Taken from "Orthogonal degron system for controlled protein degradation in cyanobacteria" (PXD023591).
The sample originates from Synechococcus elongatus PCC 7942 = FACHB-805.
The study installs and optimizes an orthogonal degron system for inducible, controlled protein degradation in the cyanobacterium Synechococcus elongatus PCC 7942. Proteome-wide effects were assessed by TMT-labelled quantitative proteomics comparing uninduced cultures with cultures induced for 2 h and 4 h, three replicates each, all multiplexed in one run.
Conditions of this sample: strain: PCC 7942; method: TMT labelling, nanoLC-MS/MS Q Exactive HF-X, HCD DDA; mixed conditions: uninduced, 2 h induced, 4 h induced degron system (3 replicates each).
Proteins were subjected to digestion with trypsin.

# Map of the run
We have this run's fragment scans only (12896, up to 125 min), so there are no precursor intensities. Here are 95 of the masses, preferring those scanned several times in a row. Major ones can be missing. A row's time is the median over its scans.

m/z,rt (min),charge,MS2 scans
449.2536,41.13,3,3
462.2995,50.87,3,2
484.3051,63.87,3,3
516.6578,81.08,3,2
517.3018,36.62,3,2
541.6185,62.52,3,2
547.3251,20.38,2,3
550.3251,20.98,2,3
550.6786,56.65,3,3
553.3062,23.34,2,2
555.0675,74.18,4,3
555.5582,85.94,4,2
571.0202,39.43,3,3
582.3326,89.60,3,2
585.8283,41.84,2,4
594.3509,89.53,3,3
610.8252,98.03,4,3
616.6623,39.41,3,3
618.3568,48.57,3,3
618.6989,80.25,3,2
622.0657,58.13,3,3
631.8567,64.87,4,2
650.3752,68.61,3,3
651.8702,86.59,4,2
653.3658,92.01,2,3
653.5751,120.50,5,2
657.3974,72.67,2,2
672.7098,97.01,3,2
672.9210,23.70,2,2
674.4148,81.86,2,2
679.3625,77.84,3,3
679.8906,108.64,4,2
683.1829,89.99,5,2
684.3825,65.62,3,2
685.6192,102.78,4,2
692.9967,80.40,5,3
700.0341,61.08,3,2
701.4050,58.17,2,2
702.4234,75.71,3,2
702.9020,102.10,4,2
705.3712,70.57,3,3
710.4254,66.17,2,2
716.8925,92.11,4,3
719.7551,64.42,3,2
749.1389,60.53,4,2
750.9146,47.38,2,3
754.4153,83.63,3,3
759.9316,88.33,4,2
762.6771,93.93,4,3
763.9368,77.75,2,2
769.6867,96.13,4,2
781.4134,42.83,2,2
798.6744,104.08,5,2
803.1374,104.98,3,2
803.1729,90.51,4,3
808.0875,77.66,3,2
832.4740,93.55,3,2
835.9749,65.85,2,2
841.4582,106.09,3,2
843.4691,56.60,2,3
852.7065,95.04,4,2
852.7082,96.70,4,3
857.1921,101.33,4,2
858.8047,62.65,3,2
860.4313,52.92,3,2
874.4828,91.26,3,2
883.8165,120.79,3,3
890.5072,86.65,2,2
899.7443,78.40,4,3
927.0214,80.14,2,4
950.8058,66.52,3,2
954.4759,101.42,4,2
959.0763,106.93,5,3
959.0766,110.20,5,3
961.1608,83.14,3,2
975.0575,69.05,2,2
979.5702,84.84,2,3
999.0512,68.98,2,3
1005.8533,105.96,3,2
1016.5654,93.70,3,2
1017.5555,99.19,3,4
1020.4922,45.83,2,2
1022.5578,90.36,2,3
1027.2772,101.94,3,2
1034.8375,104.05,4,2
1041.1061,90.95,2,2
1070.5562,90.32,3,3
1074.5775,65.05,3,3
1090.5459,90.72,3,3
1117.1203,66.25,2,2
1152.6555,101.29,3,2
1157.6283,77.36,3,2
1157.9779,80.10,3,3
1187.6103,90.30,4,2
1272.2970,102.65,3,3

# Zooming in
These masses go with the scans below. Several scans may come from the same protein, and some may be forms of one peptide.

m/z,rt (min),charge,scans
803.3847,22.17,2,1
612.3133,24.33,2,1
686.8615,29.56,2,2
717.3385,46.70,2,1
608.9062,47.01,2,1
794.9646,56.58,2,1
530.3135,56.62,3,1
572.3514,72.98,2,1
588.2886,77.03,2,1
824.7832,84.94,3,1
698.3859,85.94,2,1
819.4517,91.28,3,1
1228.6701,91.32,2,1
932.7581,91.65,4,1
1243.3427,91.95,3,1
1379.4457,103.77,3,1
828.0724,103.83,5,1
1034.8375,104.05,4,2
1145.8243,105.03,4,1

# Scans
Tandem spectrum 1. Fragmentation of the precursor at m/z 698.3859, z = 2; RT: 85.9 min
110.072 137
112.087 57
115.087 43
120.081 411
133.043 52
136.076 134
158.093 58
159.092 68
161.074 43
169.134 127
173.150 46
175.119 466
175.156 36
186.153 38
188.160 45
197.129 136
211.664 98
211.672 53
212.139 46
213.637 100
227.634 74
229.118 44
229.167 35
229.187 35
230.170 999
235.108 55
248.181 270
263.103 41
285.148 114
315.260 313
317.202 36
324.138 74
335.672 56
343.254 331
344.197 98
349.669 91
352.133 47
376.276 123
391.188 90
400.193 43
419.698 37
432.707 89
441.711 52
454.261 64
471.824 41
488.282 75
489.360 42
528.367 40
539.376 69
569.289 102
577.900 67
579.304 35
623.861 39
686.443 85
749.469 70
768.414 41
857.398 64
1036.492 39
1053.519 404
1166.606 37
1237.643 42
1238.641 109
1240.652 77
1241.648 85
Candidate: [TMT6plex]-LPVFFC[Carbamidomethyl]LDR
Chance of being right: 0.99
From: 1-deoxy-D-xylulose-5-phosphate synthase (dxs, Q8GAA0)
What each peak is: whole tag at 230.170; y1 at 175.119; immonium F at 120.081; y8 at 1053.519; b1 at 343.254; a1 at 315.260; internal-PVF at 344.197; b4 at 686.443; b3 at 539.376; y6 at 857.398; y1-NH3 at 158.093; immonium R-NH3 at 112.087; immonium C(cam) at 133.043; y8-NH3 at 1036.492

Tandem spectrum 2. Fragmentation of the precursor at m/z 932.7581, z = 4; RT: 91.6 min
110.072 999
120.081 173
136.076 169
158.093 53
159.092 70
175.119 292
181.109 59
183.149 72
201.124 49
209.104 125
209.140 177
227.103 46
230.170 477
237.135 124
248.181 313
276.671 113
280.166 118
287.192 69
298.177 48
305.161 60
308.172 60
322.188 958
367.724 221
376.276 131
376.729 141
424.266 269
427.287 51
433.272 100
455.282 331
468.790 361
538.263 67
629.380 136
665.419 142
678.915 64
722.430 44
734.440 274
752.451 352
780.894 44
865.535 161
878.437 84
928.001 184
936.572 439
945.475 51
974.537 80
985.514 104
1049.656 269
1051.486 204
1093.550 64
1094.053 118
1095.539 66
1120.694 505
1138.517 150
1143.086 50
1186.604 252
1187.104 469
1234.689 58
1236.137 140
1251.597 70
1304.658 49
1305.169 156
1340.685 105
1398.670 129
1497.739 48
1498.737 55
Candidate: [TMT6plex]-GPAPLSLALAHVSVTDDK[TMT6plex]VFLSPWTETDFR
Chance of being right: 0.99
From: Cytochrome b6-f complex iron-sulfur subunit (petC, Q31NV7)
What each peak is: immonium H at 110.072; y2 at 322.188; b10 at 1120.694; whole tag at 230.170; y18²⁺ isotope at 1187.104; b8 at 936.572; b6 at 752.451; b3 at 455.282; y1 at 175.119; b6-H2O at 734.440; b9 at 1049.656; y18²⁺ at 1186.604; y8 at 1051.486; y13²⁺ at 928.001; internal-HV-CO at 209.140; immonium F at 120.081; b7 at 865.535; y9 at 1138.517; b5 at 665.419; y19²⁺ at 1236.137; b11²⁺ at 629.380; y11 at 1398.670; internal-AH at 209.104; internal-HV at 237.135; internal-PLS-H2O at 280.166; y16²⁺ isotope at 1094.053; y14²⁺ at 985.514; y10 at 1251.597; immonium W at 159.092; b1 at 287.192; y4 at 538.263; b12²⁺ at 678.915; y16²⁺ at 1093.550; internal-AHV at 308.172; y2-NH3 at 305.161; internal-AH-CO at 181.109; y12 isotope at 1498.737; y1-NH3 at 158.093; a3 at 427.287; y17²⁺ at 1143.086; internal-LS at 201.124; y20²⁺ at 1304.658; internal-PLS at 298.177; y12 at 1497.739; b13²⁺ at 722.430

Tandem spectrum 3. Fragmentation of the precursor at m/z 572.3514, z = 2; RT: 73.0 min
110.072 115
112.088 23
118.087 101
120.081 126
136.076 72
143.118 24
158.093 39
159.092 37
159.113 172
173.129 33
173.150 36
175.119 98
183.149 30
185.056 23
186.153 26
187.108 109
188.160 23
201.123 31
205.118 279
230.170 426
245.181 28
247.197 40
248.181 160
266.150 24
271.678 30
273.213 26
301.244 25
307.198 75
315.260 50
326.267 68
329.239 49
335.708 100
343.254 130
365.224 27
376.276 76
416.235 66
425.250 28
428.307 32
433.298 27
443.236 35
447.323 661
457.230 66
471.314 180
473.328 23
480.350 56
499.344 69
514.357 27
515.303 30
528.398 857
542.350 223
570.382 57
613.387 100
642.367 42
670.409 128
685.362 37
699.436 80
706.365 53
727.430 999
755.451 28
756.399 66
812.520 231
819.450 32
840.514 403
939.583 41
Candidate: [TMT6plex]-LQAAGGLVSV
Chance of being right: 0.99
From: ATP synthase epsilon chain (atpC, P0A2Z8)
What each peak is: b6 at 727.430; whole tag at 230.170; b7 at 840.514; y2 at 205.118; a7 at 812.520; b3 at 542.350; b2 at 471.314; b1 at 343.254; b5 at 670.409; y2-H2O at 187.108; y1 at 118.087; b4 at 613.387; a6 at 699.436; a1 at 315.260; b8 at 939.583; a3 at 514.357

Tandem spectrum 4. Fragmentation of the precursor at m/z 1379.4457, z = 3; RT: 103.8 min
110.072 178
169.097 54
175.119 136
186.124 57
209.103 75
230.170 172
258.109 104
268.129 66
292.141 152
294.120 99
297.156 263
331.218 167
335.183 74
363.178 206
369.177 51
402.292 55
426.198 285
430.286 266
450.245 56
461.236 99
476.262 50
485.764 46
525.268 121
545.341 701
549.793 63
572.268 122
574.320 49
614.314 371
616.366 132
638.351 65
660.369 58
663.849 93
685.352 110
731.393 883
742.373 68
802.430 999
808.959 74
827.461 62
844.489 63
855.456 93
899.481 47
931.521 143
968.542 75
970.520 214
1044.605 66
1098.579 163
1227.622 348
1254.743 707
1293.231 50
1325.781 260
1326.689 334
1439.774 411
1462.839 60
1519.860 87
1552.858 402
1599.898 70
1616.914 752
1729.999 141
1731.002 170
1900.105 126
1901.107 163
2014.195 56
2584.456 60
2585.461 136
Candidate: [TMT6plex]-TVWDAPAQEVILPSTTGQLGILPGHAPLLSALDTGVLR
Chance of being right: 0.99
From: ATP synthase epsilon chain (atpC, P0A2Z8)
What each peak is: b5 at 802.430; b4 at 731.393; y16 at 1616.914; y12 at 1254.743; y5 at 545.341; b11 at 1439.774; b12 at 1552.858; b9 at 1227.622; b10 at 1326.689; internal-PAQE at 426.198; b2 at 430.286; internal-PAQ at 297.156; y13 at 1325.781; b7 at 970.520; internal-PGHA at 363.178; immonium H at 110.072; whole tag at 230.170; y17 isotope at 1731.002; b1 at 331.218; y19 isotope at 1901.107; b8 at 1098.579; internal-PGH at 292.141; y9 at 931.521; y17 at 1729.999; y1 at 175.119; y26 isotope at 2585.461; b3 at 616.366; y19 at 1900.105; internal-PSTTGQ at 572.268; internal-PAQEV at 525.268; internal-QE at 258.109; y15 at 1519.860; internal-HA at 209.103; y16²⁺ at 808.959; y16-NH3 at 1599.898; y10 at 1044.605; internal-PAQEVI at 638.351; y8 at 844.489; y8-NH3 at 827.461; y14 at 1462.839; y26 at 2584.456; y6 at 660.369; a2 at 402.292; internal-AP at 169.097; b6 at 899.481

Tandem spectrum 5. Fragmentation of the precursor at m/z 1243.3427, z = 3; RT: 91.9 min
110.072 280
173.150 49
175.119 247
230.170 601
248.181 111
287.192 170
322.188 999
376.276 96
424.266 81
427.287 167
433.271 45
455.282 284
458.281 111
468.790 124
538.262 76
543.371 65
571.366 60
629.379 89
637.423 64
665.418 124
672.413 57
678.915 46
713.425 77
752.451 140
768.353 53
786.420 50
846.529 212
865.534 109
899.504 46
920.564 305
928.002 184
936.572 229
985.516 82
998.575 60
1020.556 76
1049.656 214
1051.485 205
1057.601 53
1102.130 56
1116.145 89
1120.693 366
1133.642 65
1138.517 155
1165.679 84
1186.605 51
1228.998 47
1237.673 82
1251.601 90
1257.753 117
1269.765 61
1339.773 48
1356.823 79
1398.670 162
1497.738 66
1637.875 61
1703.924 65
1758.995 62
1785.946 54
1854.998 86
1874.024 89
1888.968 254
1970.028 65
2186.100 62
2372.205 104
Same neutral mass as scan 2, in a different charge state and at about the same time. Recurring here: that scan's y8, y9, y10, y11, y12, y13²⁺, y14²⁺ and y18²⁺.
Candidate: [TMT6plex]-GPAPLSLALAHVSVTDDK[TMT6plex]VFLSPWTETDFR
Chance of being right: 0.99
From: Cytochrome b6-f complex iron-sulfur subunit (petC, Q31NV7)
What each peak is: y2 at 322.188; whole tag at 230.170; b10 at 1120.693; b3 at 455.282; immonium H at 110.072; y1 at 175.119; b8 at 936.572; b9 at 1049.656; y8 at 1051.485; y13²⁺ at 928.002; b1 at 287.192; a3 at 427.287; y11 at 1398.670; y9 at 1138.517; b6 at 752.451; b5 at 665.418; b11 at 1257.753; b7 at 865.534; y18 at 2372.205; y10 at 1251.601; b11²⁺ at 629.379; b17 at 1874.024; b18²⁺ at 1116.145; y13 at 1854.998; b19²⁺ at 1165.679; y14²⁺ at 985.516; precursor-NH3³⁺ at 1237.673; b12 at 1356.823; b13-H2O²⁺ at 713.425; y4 at 538.262; y12 at 1497.738; b28²⁺ at 1703.924; y14 at 1970.028; a5 at 637.423; y16 at 2186.100; b16 at 1758.995; y6 at 768.353; y18²⁺ at 1186.605; b12²⁺ at 678.915

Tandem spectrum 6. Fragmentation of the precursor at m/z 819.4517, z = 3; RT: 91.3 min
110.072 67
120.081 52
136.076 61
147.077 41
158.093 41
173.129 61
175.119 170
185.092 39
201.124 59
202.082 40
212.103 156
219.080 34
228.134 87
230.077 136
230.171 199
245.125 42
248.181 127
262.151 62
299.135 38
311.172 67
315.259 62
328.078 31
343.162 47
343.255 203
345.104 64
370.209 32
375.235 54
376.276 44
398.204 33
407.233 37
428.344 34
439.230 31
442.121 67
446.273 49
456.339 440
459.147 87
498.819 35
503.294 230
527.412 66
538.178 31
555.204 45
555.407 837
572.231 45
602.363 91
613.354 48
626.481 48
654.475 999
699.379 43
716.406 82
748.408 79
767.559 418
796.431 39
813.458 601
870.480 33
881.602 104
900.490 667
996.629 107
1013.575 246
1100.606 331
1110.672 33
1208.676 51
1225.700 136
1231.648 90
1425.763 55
Candidate: [TMT6plex]-LLVVLNDNDMSISPNVGALSR
Chance of being right: 0.99
From: 1-deoxy-D-xylulose-5-phosphate synthase (dxs, Q8GAA0)
What each peak is: b4 at 654.475; b3 at 555.407; y9 at 900.490; y8 at 813.458; b2 at 456.339; b5 at 767.559; y11 at 1100.606; y10 at 1013.575; y5 at 503.294; b1 at 343.255; whole tag at 230.171; y1 at 175.119; internal-PN at 212.103; internal-ND at 230.077; b9 at 1225.700; b7 at 996.629; b6 at 881.602; y6 at 602.363; y12 at 1231.648; internal-NDND at 459.147; internal-LN at 228.134; y7 at 716.406; internal-PNV at 311.172; a3 at 527.412; internal-DND at 345.104; a1 at 315.259; y2 at 262.151; internal-SI-CO at 173.129; internal-SI at 201.124; b11-H2O at 1425.763; y3 at 375.235; b9-NH3 at 1208.676; y4 at 446.273; a4 at 626.481; internal-LND at 343.162; y7-NH3 at 699.379; y2-NH3 at 245.125; y1-NH3 at 158.093; internal-ND-CO at 202.082; internal-SP at 185.092; y8-NH3 at 796.431; internal-SPN at 299.135; y8²⁺ at 407.233; internal-MS at 219.080; a2 at 428.344; b8 at 1110.672; internal-SPNV at 398.204; internal-PNVGA at 439.230

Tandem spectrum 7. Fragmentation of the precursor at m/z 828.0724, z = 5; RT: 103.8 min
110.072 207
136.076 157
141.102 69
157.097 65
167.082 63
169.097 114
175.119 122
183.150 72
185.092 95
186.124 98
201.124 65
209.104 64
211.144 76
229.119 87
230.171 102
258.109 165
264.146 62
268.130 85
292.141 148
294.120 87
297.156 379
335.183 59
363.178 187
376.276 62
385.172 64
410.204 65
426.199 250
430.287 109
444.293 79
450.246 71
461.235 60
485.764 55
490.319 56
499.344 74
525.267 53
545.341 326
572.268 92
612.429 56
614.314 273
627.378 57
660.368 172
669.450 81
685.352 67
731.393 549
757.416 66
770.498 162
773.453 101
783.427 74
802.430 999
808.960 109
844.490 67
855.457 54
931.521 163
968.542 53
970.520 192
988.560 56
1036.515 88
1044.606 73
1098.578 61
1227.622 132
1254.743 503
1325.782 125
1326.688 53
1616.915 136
Same neutral mass as scan 4, in a different charge state and at about the same time. The peaks in common include that scan's y6, y8, y9, y10, y12, y13, y16 and y16²⁺.
Candidate: [TMT6plex]-TVWDAPAQEVILPSTTGQLGILPGHAPLLSALDTGVLR
Chance of being right: 0.90
From: ATP synthase epsilon chain (atpC, P0A2Z8)
What each peak is: b5 at 802.430; b4 at 731.393; y12 at 1254.743; internal-PAQ at 297.156; y5 at 545.341; internal-PAQE at 426.199; immonium H at 110.072; b7 at 970.520; internal-PGHA at 363.178; y6 at 660.368; internal-QE at 258.109; y9 at 931.521; internal-PGH at 292.141; y16 at 1616.915; b9 at 1227.622; y13 at 1325.782; y1 at 175.119; internal-AP at 169.097; b2 at 430.287; y16²⁺ at 808.960; whole tag at 230.171; y7 at 773.453; internal-PS at 185.092; internal-PSTTGQ at 572.268; internal-EV at 229.119; y4 at 444.293; internal-LP at 211.144; y10 at 1044.606; internal-LP-CO at 183.150; internal-AP-CO at 141.102; y8 at 844.490; internal-GV at 157.097; internal-LS at 201.124; internal-HA at 209.104; internal-PS-H2O at 167.082; b8 at 1098.578; b10 at 1326.688; internal-PAQEV at 525.267

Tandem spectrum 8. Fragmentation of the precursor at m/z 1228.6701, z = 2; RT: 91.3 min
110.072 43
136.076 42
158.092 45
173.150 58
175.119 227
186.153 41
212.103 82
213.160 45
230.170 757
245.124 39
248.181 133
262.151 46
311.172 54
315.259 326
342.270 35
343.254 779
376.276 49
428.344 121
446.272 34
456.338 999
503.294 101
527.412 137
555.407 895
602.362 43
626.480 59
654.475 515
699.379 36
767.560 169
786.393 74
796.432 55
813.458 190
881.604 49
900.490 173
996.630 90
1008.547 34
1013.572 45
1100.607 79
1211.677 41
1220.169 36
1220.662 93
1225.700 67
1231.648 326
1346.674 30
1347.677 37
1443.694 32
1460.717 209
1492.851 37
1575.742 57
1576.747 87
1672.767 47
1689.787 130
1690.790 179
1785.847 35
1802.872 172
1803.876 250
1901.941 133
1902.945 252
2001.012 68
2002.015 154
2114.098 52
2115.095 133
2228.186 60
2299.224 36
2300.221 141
Same neutral mass as scan 6, in a different charge state and at about the same time. Recurring here: that scan's y4, y5, y6, y8, y9, y10, y11 and y12.
Candidate: [TMT6plex]-LLVVLNDNDMSISPNVGALSR
Chance of being right: 0.99
From: 1-deoxy-D-xylulose-5-phosphate synthase (dxs, Q8GAA0)
What each peak is: b2 at 456.338; b3 at 555.407; b1 at 343.254; whole tag at 230.170; b4 at 654.475; y12 at 1231.648; a1 at 315.259; y18 isotope at 1902.945; y17 isotope at 1803.876; y1 at 175.119; y14 at 1460.717; y8 at 813.458; y16 isotope at 1690.790; y9 at 900.490; y17 at 1802.872; b5 at 767.560; y19 isotope at 2002.015; a3 at 527.412; y18 at 1901.941; y16 at 1689.787; a2 at 428.344; y5 at 503.294; precursor-NH3²⁺ isotope at 1220.662; b7 at 996.630; y15 isotope at 1576.747; internal-PN at 212.103; y11 at 1100.607; y19 at 2001.012; b9 at 1225.700; a4 at 626.480; y15 at 1575.742; y8-NH3 at 796.432; internal-PNV at 311.172; y20 at 2114.098; b6 at 881.604; y16-NH3 at 1672.767; y2 at 262.151; y10 at 1013.572; internal-LV at 213.160; y1-NH3 at 158.092; y6 at 602.362; y2-NH3 at 245.124; y13 isotope at 1347.677; precursor-NH3²⁺ at 1220.169; y7-NH3 at 699.379; y17-NH3 at 1785.847; y4 at 446.272; y14-NH3 at 1443.694; y13 at 1346.674

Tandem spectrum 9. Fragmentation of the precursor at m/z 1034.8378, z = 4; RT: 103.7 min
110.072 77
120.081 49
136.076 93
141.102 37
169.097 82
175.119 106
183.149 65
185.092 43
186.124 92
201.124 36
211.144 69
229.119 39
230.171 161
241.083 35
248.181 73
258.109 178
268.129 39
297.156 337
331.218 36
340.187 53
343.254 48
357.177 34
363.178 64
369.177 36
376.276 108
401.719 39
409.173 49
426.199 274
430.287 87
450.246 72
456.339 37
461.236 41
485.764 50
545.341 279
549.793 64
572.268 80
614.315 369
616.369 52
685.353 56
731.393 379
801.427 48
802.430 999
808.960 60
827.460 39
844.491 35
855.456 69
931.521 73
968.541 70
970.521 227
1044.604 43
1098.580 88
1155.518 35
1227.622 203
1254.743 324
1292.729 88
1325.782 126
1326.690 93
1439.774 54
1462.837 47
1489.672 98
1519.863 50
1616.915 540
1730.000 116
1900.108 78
The same neutral mass as scan 7, at another charge and at about the same time. The peaks in common include scan 7's y5, y8, y9, y10, y12, y13, y16 and y16²⁺.
Candidate: [TMT6plex]-TVWDAPAQEVILPSTTGQLGILPGHAPLLSALDTGVLR
Chance of being right: 0.99
From: ATP synthase epsilon chain (atpC, P0A2Z8)
What each peak is: b5 at 802.430; y16 at 1616.915; b4 at 731.393; internal-PAQ at 297.156; y12 at 1254.743; y5 at 545.341; internal-PAQE at 426.199; b7 at 970.521; b9 at 1227.622; internal-QE at 258.109; whole tag at 230.171; y13 at 1325.782; y17 at 1730.000; y1 at 175.119; b10 at 1326.690; b8 at 1098.580; y26²⁺ at 1292.729; b2 at 430.287; internal-AP at 169.097; internal-PSTTGQ at 572.268; y19 at 1900.108; immonium H at 110.072; y9 at 931.521; internal-LP at 211.144; internal-LP-CO at 183.149; internal-PGHA at 363.178; y16²⁺ at 808.960; b11 at 1439.774; b3 at 616.369; y15 at 1519.863; y14 at 1462.837; y10 at 1044.604; internal-PS at 185.092; internal-EV at 229.119; y8-NH3 at 827.460; internal-AP-CO at 141.102; b1 at 331.218; internal-LS at 201.124; y8 at 844.491; internal-QEV at 357.177

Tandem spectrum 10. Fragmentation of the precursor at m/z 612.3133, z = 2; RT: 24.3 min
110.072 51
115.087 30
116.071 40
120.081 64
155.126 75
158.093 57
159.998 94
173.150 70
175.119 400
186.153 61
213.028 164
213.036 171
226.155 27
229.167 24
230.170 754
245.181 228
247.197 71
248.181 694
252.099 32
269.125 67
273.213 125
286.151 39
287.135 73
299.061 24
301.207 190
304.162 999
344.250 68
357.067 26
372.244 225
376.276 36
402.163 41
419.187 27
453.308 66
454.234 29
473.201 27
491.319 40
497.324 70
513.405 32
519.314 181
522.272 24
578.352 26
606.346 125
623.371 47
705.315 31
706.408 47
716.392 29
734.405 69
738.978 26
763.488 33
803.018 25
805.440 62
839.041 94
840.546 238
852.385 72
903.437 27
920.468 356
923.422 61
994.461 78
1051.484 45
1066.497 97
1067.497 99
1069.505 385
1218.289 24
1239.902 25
Candidate: [TMT6plex]-AAFSQADER
Chance of being right: 0.99
From: ATP synthase epsilon chain (atpC, P0A2Z8)
What each peak is: y2 at 304.162; whole tag at 230.170; y1 at 175.119; b7 at 920.468; b2 at 372.244; b1 at 301.207; b3 at 519.314; b4 at 606.346; a1 at 273.213; y2-NH3 at 287.135; y7 at 852.385; b5 at 734.405; a2 at 344.250; immonium F at 120.081; b6 at 805.440; y8 at 923.422; y1-NH3 at 158.093; a5 at 706.408; y3-NH3 at 402.163; a3 at 491.319; y2-H2O at 286.151; y6 at 705.315; b5-H2O at 716.392; b7-NH3 at 903.437; y3 at 419.187; y4-NH3 at 473.201; a4 at 578.352

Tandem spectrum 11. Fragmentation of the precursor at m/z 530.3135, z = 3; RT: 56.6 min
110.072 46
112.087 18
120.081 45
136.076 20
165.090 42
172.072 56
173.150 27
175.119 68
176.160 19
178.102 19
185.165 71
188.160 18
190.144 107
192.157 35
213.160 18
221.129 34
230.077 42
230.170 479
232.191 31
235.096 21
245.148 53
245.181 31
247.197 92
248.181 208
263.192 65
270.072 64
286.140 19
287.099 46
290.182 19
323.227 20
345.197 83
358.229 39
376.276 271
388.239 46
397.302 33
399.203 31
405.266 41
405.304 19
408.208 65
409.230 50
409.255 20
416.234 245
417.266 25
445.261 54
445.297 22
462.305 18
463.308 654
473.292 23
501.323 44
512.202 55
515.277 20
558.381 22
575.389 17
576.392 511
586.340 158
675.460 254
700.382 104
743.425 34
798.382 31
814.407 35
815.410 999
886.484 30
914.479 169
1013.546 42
Candidate: [TMT6plex]-DALGNDVVLSK[TMT6plex]
Chance of being right: 0.99
From: Cytochrome b6-f complex iron-sulfur subunit (petC, Q31NV7)
What each peak is: b6 at 815.410; y2 at 463.308; y3 at 576.392; whole tag at 230.170; y1 at 376.276; y4 at 675.460; b2 at 416.234; b7 at 914.479; b4 at 586.340; b5 at 700.382; b1 at 345.197; internal-VL-CO at 185.165; internal-GN at 172.072; internal-GND at 287.099; a2 at 388.239; a3 at 501.323; b8 at 1013.546; internal-ND at 230.077; b6-NH3 at 798.382; a7 at 886.484; y2-H2O at 445.297; y3-H2O at 558.381; internal-VL at 213.160

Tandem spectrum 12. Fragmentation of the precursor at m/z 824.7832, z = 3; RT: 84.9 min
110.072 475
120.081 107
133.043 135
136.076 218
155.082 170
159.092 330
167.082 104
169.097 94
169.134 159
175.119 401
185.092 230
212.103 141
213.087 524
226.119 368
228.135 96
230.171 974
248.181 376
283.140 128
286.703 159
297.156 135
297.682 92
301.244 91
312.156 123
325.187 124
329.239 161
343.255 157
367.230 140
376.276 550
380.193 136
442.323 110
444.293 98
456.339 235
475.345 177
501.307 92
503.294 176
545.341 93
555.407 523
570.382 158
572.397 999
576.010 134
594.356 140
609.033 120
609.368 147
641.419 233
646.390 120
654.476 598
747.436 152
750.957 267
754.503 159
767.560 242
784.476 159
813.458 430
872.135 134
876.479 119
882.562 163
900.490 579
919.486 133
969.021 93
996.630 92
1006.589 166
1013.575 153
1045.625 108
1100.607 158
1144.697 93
Relative to scan 6, the neutral mass is about 15.99 Da heavier. Recurring here: that scan's b5, b7, y1, y5, y8, y9, y10 and y11.
Candidate: [TMT6plex]-LLVVLNDNDM[Oxidation]SISPNVGALSR
Chance of being right: 0.99
From: 1-deoxy-D-xylulose-5-phosphate synthase (dxs, Q8GAA0)
What each peak is: whole tag at 230.171; b4 at 654.476; y9 at 900.490; b3 at 555.407; y8 at 813.458; y1 at 175.119; b5 at 767.560; b2 at 456.339; y5 at 503.294; y11 at 1100.607; b1 at 343.255; y10 at 1013.575; internal-VGA at 228.135; b7 at 996.630

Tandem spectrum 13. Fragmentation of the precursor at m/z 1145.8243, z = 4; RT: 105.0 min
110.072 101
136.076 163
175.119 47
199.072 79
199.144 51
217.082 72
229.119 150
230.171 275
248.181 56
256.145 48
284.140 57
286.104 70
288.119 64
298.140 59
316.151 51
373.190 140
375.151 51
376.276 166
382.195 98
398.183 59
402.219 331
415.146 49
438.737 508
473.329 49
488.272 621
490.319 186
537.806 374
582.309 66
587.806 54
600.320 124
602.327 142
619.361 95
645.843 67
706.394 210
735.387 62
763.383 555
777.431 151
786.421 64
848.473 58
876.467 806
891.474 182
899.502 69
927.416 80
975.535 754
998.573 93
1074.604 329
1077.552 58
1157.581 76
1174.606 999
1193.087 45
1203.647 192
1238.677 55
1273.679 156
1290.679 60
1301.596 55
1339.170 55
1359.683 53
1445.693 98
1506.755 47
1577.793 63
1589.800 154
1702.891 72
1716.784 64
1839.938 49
Candidate: [TMT6plex]-GDPTYLVVESSEAIGDYGINAVC[Carbamidomethyl]THLGC[Carbamidomethyl]VVPWNASENK[TMT6plex]
Chance of being right: 0.99
From: Cytochrome b6-f complex iron-sulfur subunit (petC, Q31NV7)
What each peak is: y8 at 1174.606; b6 at 876.467; b7 at 975.535; b5 at 763.383; b2 at 402.219; b8 at 1074.604; whole tag at 230.171; y4 at 706.394; b9 at 1203.647; y2 at 490.319; y6 at 891.474; y1 at 376.276; immonium Y at 136.076; y9 at 1273.679; y12 at 1589.800; y5 at 777.431; internal-VE at 229.119; b4 at 600.320; immonium H at 110.072; y24²⁺ at 1445.693; y3 at 619.361; internal-ES-H2O at 199.072; y8-NH3 at 1157.581; y13 at 1702.891; internal-ES at 217.082; b4-H2O at 582.309; internal-SEA at 288.119; b13 at 1577.793; a5 at 735.387; b10 at 1290.679; internal-VES-H2O at 298.140; internal-PWN at 398.183; y7 at 1077.552; a6 at 848.473; internal-PW at 284.140; y8²⁺ at 587.806; y22²⁺ at 1359.683; internal-VV at 199.144; internal-VES at 316.151; internal-SSEA at 375.151; y14 at 1839.938; internal-PW-CO at 256.145; b12 at 1506.755; y19²⁺ at 1193.087

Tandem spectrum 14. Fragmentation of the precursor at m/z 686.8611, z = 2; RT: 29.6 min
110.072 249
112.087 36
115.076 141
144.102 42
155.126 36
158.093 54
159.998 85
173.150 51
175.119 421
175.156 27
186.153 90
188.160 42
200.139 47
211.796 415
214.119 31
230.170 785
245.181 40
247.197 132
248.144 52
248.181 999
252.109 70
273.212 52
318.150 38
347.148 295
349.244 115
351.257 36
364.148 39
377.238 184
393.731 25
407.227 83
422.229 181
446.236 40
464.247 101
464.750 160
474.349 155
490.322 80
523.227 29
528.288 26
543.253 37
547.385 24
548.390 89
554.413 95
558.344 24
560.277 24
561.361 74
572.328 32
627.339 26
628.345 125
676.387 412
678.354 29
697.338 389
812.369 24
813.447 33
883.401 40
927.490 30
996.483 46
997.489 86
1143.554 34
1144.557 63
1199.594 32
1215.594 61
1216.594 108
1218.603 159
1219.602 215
Candidate: [TMT6plex]-FLADHNVGDR
Chance of being right: 0.99
From: Cytochrome b6-f complex iron-sulfur subunit (petC, Q31NV7)
What each peak is: whole tag at 230.170; y1 at 175.119; b4 at 676.387; y6 at 697.338; immonium H at 110.072; b1 at 377.238; a1 at 349.244; b6²⁺ at 464.247; b5²⁺ at 407.227; b2 at 490.322; b3 at 561.361; y1-NH3 at 158.093; y9 at 996.483; y8 at 883.401; y4 at 446.236; y5-NH3 at 543.253; immonium R-NH3 at 112.087; b5 at 813.447; b6 at 927.490; precursor-NH3²⁺ at 678.354; y5 at 560.277; y7 at 812.369

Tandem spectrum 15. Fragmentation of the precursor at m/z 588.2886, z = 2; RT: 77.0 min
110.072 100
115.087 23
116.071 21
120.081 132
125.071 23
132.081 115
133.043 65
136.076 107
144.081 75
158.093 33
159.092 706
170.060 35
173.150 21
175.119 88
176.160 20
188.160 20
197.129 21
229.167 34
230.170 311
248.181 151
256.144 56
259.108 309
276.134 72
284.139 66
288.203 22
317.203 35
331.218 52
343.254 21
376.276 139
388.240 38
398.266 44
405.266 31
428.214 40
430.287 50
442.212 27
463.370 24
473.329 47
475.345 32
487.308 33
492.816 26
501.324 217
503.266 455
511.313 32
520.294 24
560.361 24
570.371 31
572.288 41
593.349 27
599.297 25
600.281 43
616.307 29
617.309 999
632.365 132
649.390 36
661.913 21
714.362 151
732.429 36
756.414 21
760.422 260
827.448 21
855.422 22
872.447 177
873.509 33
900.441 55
Candidate: [TMT6plex]-TGDNPWWA
Chance of being right: 0.99
From: Cytochrome b6-f complex iron-sulfur subunit (petC, Q31NV7)
What each peak is: b4 at 617.309; immonium W at 159.092; b3 at 503.266; whole tag at 230.170; a6 at 872.447; b5 at 714.362; y2 at 276.134; internal-PW at 284.139; internal-PW-CO at 256.144; b6 at 900.441; b1 at 331.218; b4-NH3 at 600.281; b2 at 388.240; b4-H2O at 599.297

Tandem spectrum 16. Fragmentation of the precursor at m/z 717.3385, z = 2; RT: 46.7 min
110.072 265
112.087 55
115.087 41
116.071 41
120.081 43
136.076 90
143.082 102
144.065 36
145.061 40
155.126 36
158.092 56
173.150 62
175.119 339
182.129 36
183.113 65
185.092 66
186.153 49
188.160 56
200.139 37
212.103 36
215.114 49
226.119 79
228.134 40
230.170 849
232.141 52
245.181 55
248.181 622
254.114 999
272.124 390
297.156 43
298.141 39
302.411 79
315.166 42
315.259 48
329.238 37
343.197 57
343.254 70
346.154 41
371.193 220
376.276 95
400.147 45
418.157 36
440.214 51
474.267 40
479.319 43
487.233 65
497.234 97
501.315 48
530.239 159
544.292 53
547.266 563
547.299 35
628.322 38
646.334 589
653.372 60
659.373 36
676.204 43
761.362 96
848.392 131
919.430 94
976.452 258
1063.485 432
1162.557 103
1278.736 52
Candidate: [Acetyl]-TQVSGASDVPSMGR
Chance of being right: 0.99
From: Cytochrome b6-f complex iron-sulfur subunit (petC, Q31NV7)
What each peak is: b2-H2O at 254.114; y6 at 646.334; y5 at 547.266; y11 at 1063.485; b2 at 272.124; y1 at 175.119; y10 at 976.452; b3 at 371.193; y5-NH3 at 530.239; y8 at 848.392; y12 at 1162.557; b5-H2O at 497.234; y7 at 761.362; y9 at 919.430; internal-PS at 185.092; a3 at 343.197; y1-NH3 at 158.092; immonium R-NH3 at 112.087; y2 at 232.141; b4-H2O at 440.214; y2-NH3 at 215.114; internal-QVS-H2O at 297.156; internal-QVS at 315.166; a1 at 116.071; y3-NH3 at 346.154; internal-SG at 145.061; internal-QV at 228.134; y6-H2O at 628.322; internal-QV-CO at 200.139; b1 at 144.065

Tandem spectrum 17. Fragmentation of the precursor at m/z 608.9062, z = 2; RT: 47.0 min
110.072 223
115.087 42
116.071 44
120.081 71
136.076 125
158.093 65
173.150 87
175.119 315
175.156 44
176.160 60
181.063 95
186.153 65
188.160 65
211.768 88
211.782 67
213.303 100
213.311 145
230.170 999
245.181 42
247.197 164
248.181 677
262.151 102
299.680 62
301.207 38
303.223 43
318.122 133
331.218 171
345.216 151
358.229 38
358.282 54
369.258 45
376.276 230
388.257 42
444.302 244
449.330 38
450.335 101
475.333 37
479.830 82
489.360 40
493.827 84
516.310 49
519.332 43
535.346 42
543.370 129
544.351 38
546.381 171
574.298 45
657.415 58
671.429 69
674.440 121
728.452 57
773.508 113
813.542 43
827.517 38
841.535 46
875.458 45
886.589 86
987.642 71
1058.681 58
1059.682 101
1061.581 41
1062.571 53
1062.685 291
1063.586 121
Candidate: [TMT6plex]-TLVQGLK[TMT6plex]
Chance of being right: 0.99
From: Cytochrome b6-f complex iron-sulfur subunit (petC, Q31NV7)
What each peak is: whole tag at 230.170; b2 at 444.302; y1 at 376.276; b1 at 331.218; y3 at 546.381; b3 at 543.370; y4 at 674.440; y5 at 773.508; y6 at 886.589; b4 at 671.429; y4-NH3 at 657.415; b5 at 728.452; b6 at 841.535; a1 at 303.223; a6 at 813.542; y2 at 489.360

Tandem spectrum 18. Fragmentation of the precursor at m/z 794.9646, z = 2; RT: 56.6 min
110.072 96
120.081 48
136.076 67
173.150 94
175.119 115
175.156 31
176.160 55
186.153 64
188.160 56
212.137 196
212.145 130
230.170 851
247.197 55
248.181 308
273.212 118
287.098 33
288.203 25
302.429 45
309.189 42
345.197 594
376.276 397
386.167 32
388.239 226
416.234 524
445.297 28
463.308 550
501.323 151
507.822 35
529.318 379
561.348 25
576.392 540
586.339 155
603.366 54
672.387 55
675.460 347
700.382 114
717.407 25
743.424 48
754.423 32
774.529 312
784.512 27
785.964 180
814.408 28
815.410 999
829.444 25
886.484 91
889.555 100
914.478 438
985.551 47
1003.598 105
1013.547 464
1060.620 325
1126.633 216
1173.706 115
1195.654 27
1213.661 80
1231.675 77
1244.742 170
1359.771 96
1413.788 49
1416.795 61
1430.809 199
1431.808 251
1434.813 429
Same neutral mass as scan 11, at another charge and at about the same time. Shared peaks include that scan's b5, b6, b7, b8, y1, y2, y3 and y4.
Candidate: [TMT6plex]-DALGNDVVLSK[TMT6plex]
Chance of being right: 0.99
From: Cytochrome b6-f complex iron-sulfur subunit (petC, Q31NV7)
What each peak is: b6 at 815.410; whole tag at 230.170; b1 at 345.197; y2 at 463.308; y3 at 576.392; b2 at 416.234; b8 at 1013.547; b7 at 914.478; y1 at 376.276; b3 at 529.318; y4 at 675.460; y8 at 1060.620; y5 at 774.529; a2 at 388.239; b9 at 1126.633; precursor-H2O²⁺ at 785.964; y10 at 1244.742; b4 at 586.339; a3 at 501.323; y9 at 1173.706; b5 at 700.382; y7 at 1003.598; y6 at 889.555; a7 at 886.484; b10 at 1213.661; a5 at 672.387; a8 at 985.551; internal-GND at 287.098; internal-GNDV at 386.167; y2-H2O at 445.297; b10-H2O at 1195.654

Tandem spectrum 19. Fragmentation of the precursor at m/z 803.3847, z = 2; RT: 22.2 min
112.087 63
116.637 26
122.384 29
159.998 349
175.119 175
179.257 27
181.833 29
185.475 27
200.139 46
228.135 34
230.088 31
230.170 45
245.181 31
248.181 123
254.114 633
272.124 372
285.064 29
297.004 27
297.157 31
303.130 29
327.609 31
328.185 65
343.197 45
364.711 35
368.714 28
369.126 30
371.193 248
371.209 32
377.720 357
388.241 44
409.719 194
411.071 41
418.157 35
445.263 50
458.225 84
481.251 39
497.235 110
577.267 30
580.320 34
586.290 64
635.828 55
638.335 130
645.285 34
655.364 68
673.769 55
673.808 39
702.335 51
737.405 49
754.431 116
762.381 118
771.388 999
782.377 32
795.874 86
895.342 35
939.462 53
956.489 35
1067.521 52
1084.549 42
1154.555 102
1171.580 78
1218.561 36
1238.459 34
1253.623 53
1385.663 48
Compared with scan 16, the neutral mass is about 172.09 Da heavier. Shared peaks include scan 16's b2, b3 and y1.
Candidate: [Acetyl]-TQVSGASDVPSM[Oxidation]GRR
Chance of being right: 0.99
From: Cytochrome b6-f complex iron-sulfur subunit (petC, Q31NV7)
What each peak is: precursor-CH4SO²⁺ at 771.388; b2-H2O at 254.114; b2 at 272.124; y7-CH4SO²⁺ at 377.720; b3 at 371.193; y7²⁺ at 409.719; y1 at 175.119; y7-CH4SO at 754.431; b5-H2O at 497.235; b4 at 458.225; y12-CH4SO at 1171.580; y6-CH4SO at 655.364; immonium R-NH3 at 112.087; y6-NH3 at 702.335; a3 at 343.197; y3 at 388.241; y11-CH4SO at 1084.549; y12-NH3 at 1218.561; y9-CH4SO at 956.489; internal-SGAS at 303.130

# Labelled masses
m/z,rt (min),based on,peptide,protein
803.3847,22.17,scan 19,[Acetyl]-TQVSGASDVPSM[Oxidation]GRR,petC
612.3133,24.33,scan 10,[TMT6plex]-AAFSQADER,atpC
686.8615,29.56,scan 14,[TMT6plex]-FLADHNVGDR,petC
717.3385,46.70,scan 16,[Acetyl]-TQVSGASDVPSMGR,petC
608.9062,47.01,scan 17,[TMT6plex]-TLVQGLK[TMT6plex],petC
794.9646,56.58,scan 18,[TMT6plex]-DALGNDVVLSK[TMT6plex],petC
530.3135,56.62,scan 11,[TMT6plex]-DALGNDVVLSK[TMT6plex],petC
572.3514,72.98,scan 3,[TMT6plex]-LQAAGGLVSV,atpC
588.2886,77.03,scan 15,[TMT6plex]-TGDNPWWA,petC
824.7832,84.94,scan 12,[TMT6plex]-LLVVLNDNDM[Oxidation]SISPNVGALSR,dxs
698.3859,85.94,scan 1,[TMT6plex]-LPVFFC[Carbamidomethyl]LDR,dxs
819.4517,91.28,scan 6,[TMT6plex]-LLVVLNDNDMSISPNVGALSR,dxs
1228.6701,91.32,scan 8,[TMT6plex]-LLVVLNDNDMSISPNVGALSR,dxs
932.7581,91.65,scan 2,[TMT6plex]-GPAPLSLALAHVSVTDDK[TMT6plex]VFLSPWTETDFR,petC
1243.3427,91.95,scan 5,[TMT6plex]-GPAPLSLALAHVSVTDDK[TMT6plex]VFLSPWTETDFR,petC
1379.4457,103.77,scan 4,[TMT6plex]-TVWDAPAQEVILPSTTGQLGILPGHAPLLSALDTGVLR,atpC
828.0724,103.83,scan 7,[TMT6plex]-TVWDAPAQEVILPSTTGQLGILPGHAPLLSALDTGVLR,atpC
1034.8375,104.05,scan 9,[TMT6plex]-TVWDAPAQEVILPSTTGQLGILPGHAPLLSALDTGVLR,atpC
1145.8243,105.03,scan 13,[TMT6plex]-GDPTYLVVESSEAIGDYGINAVC[Carbamidomethyl]THLGC[Carbamidomethyl]VVPWNASENK[TMT6plex],petC

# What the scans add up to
- Scans 1, 6, 8 and 12: 2 peptides of 1-deoxy-D-xylulose-5-phosphate synthase (dxs, Q8GAA0). These scans cover residues 167-187 and 412-420 of its 636 residues.
- Scans 2, 5, 11, 13, 14, 15, 16, 17, 18 and 19: 8 peptides of Cytochrome b6-f complex iron-sulfur subunit (petC, Q31NV7). These scans cover residues 2-16, 58-123 and 142-179 of its 179 residues.
- Scans 3, 4, 7, 9 and 10: 3 peptides of ATP synthase epsilon chain (atpC, P0A2Z8). These scans cover residues 13-50, 94-102 and 128-137 of its 137 residues.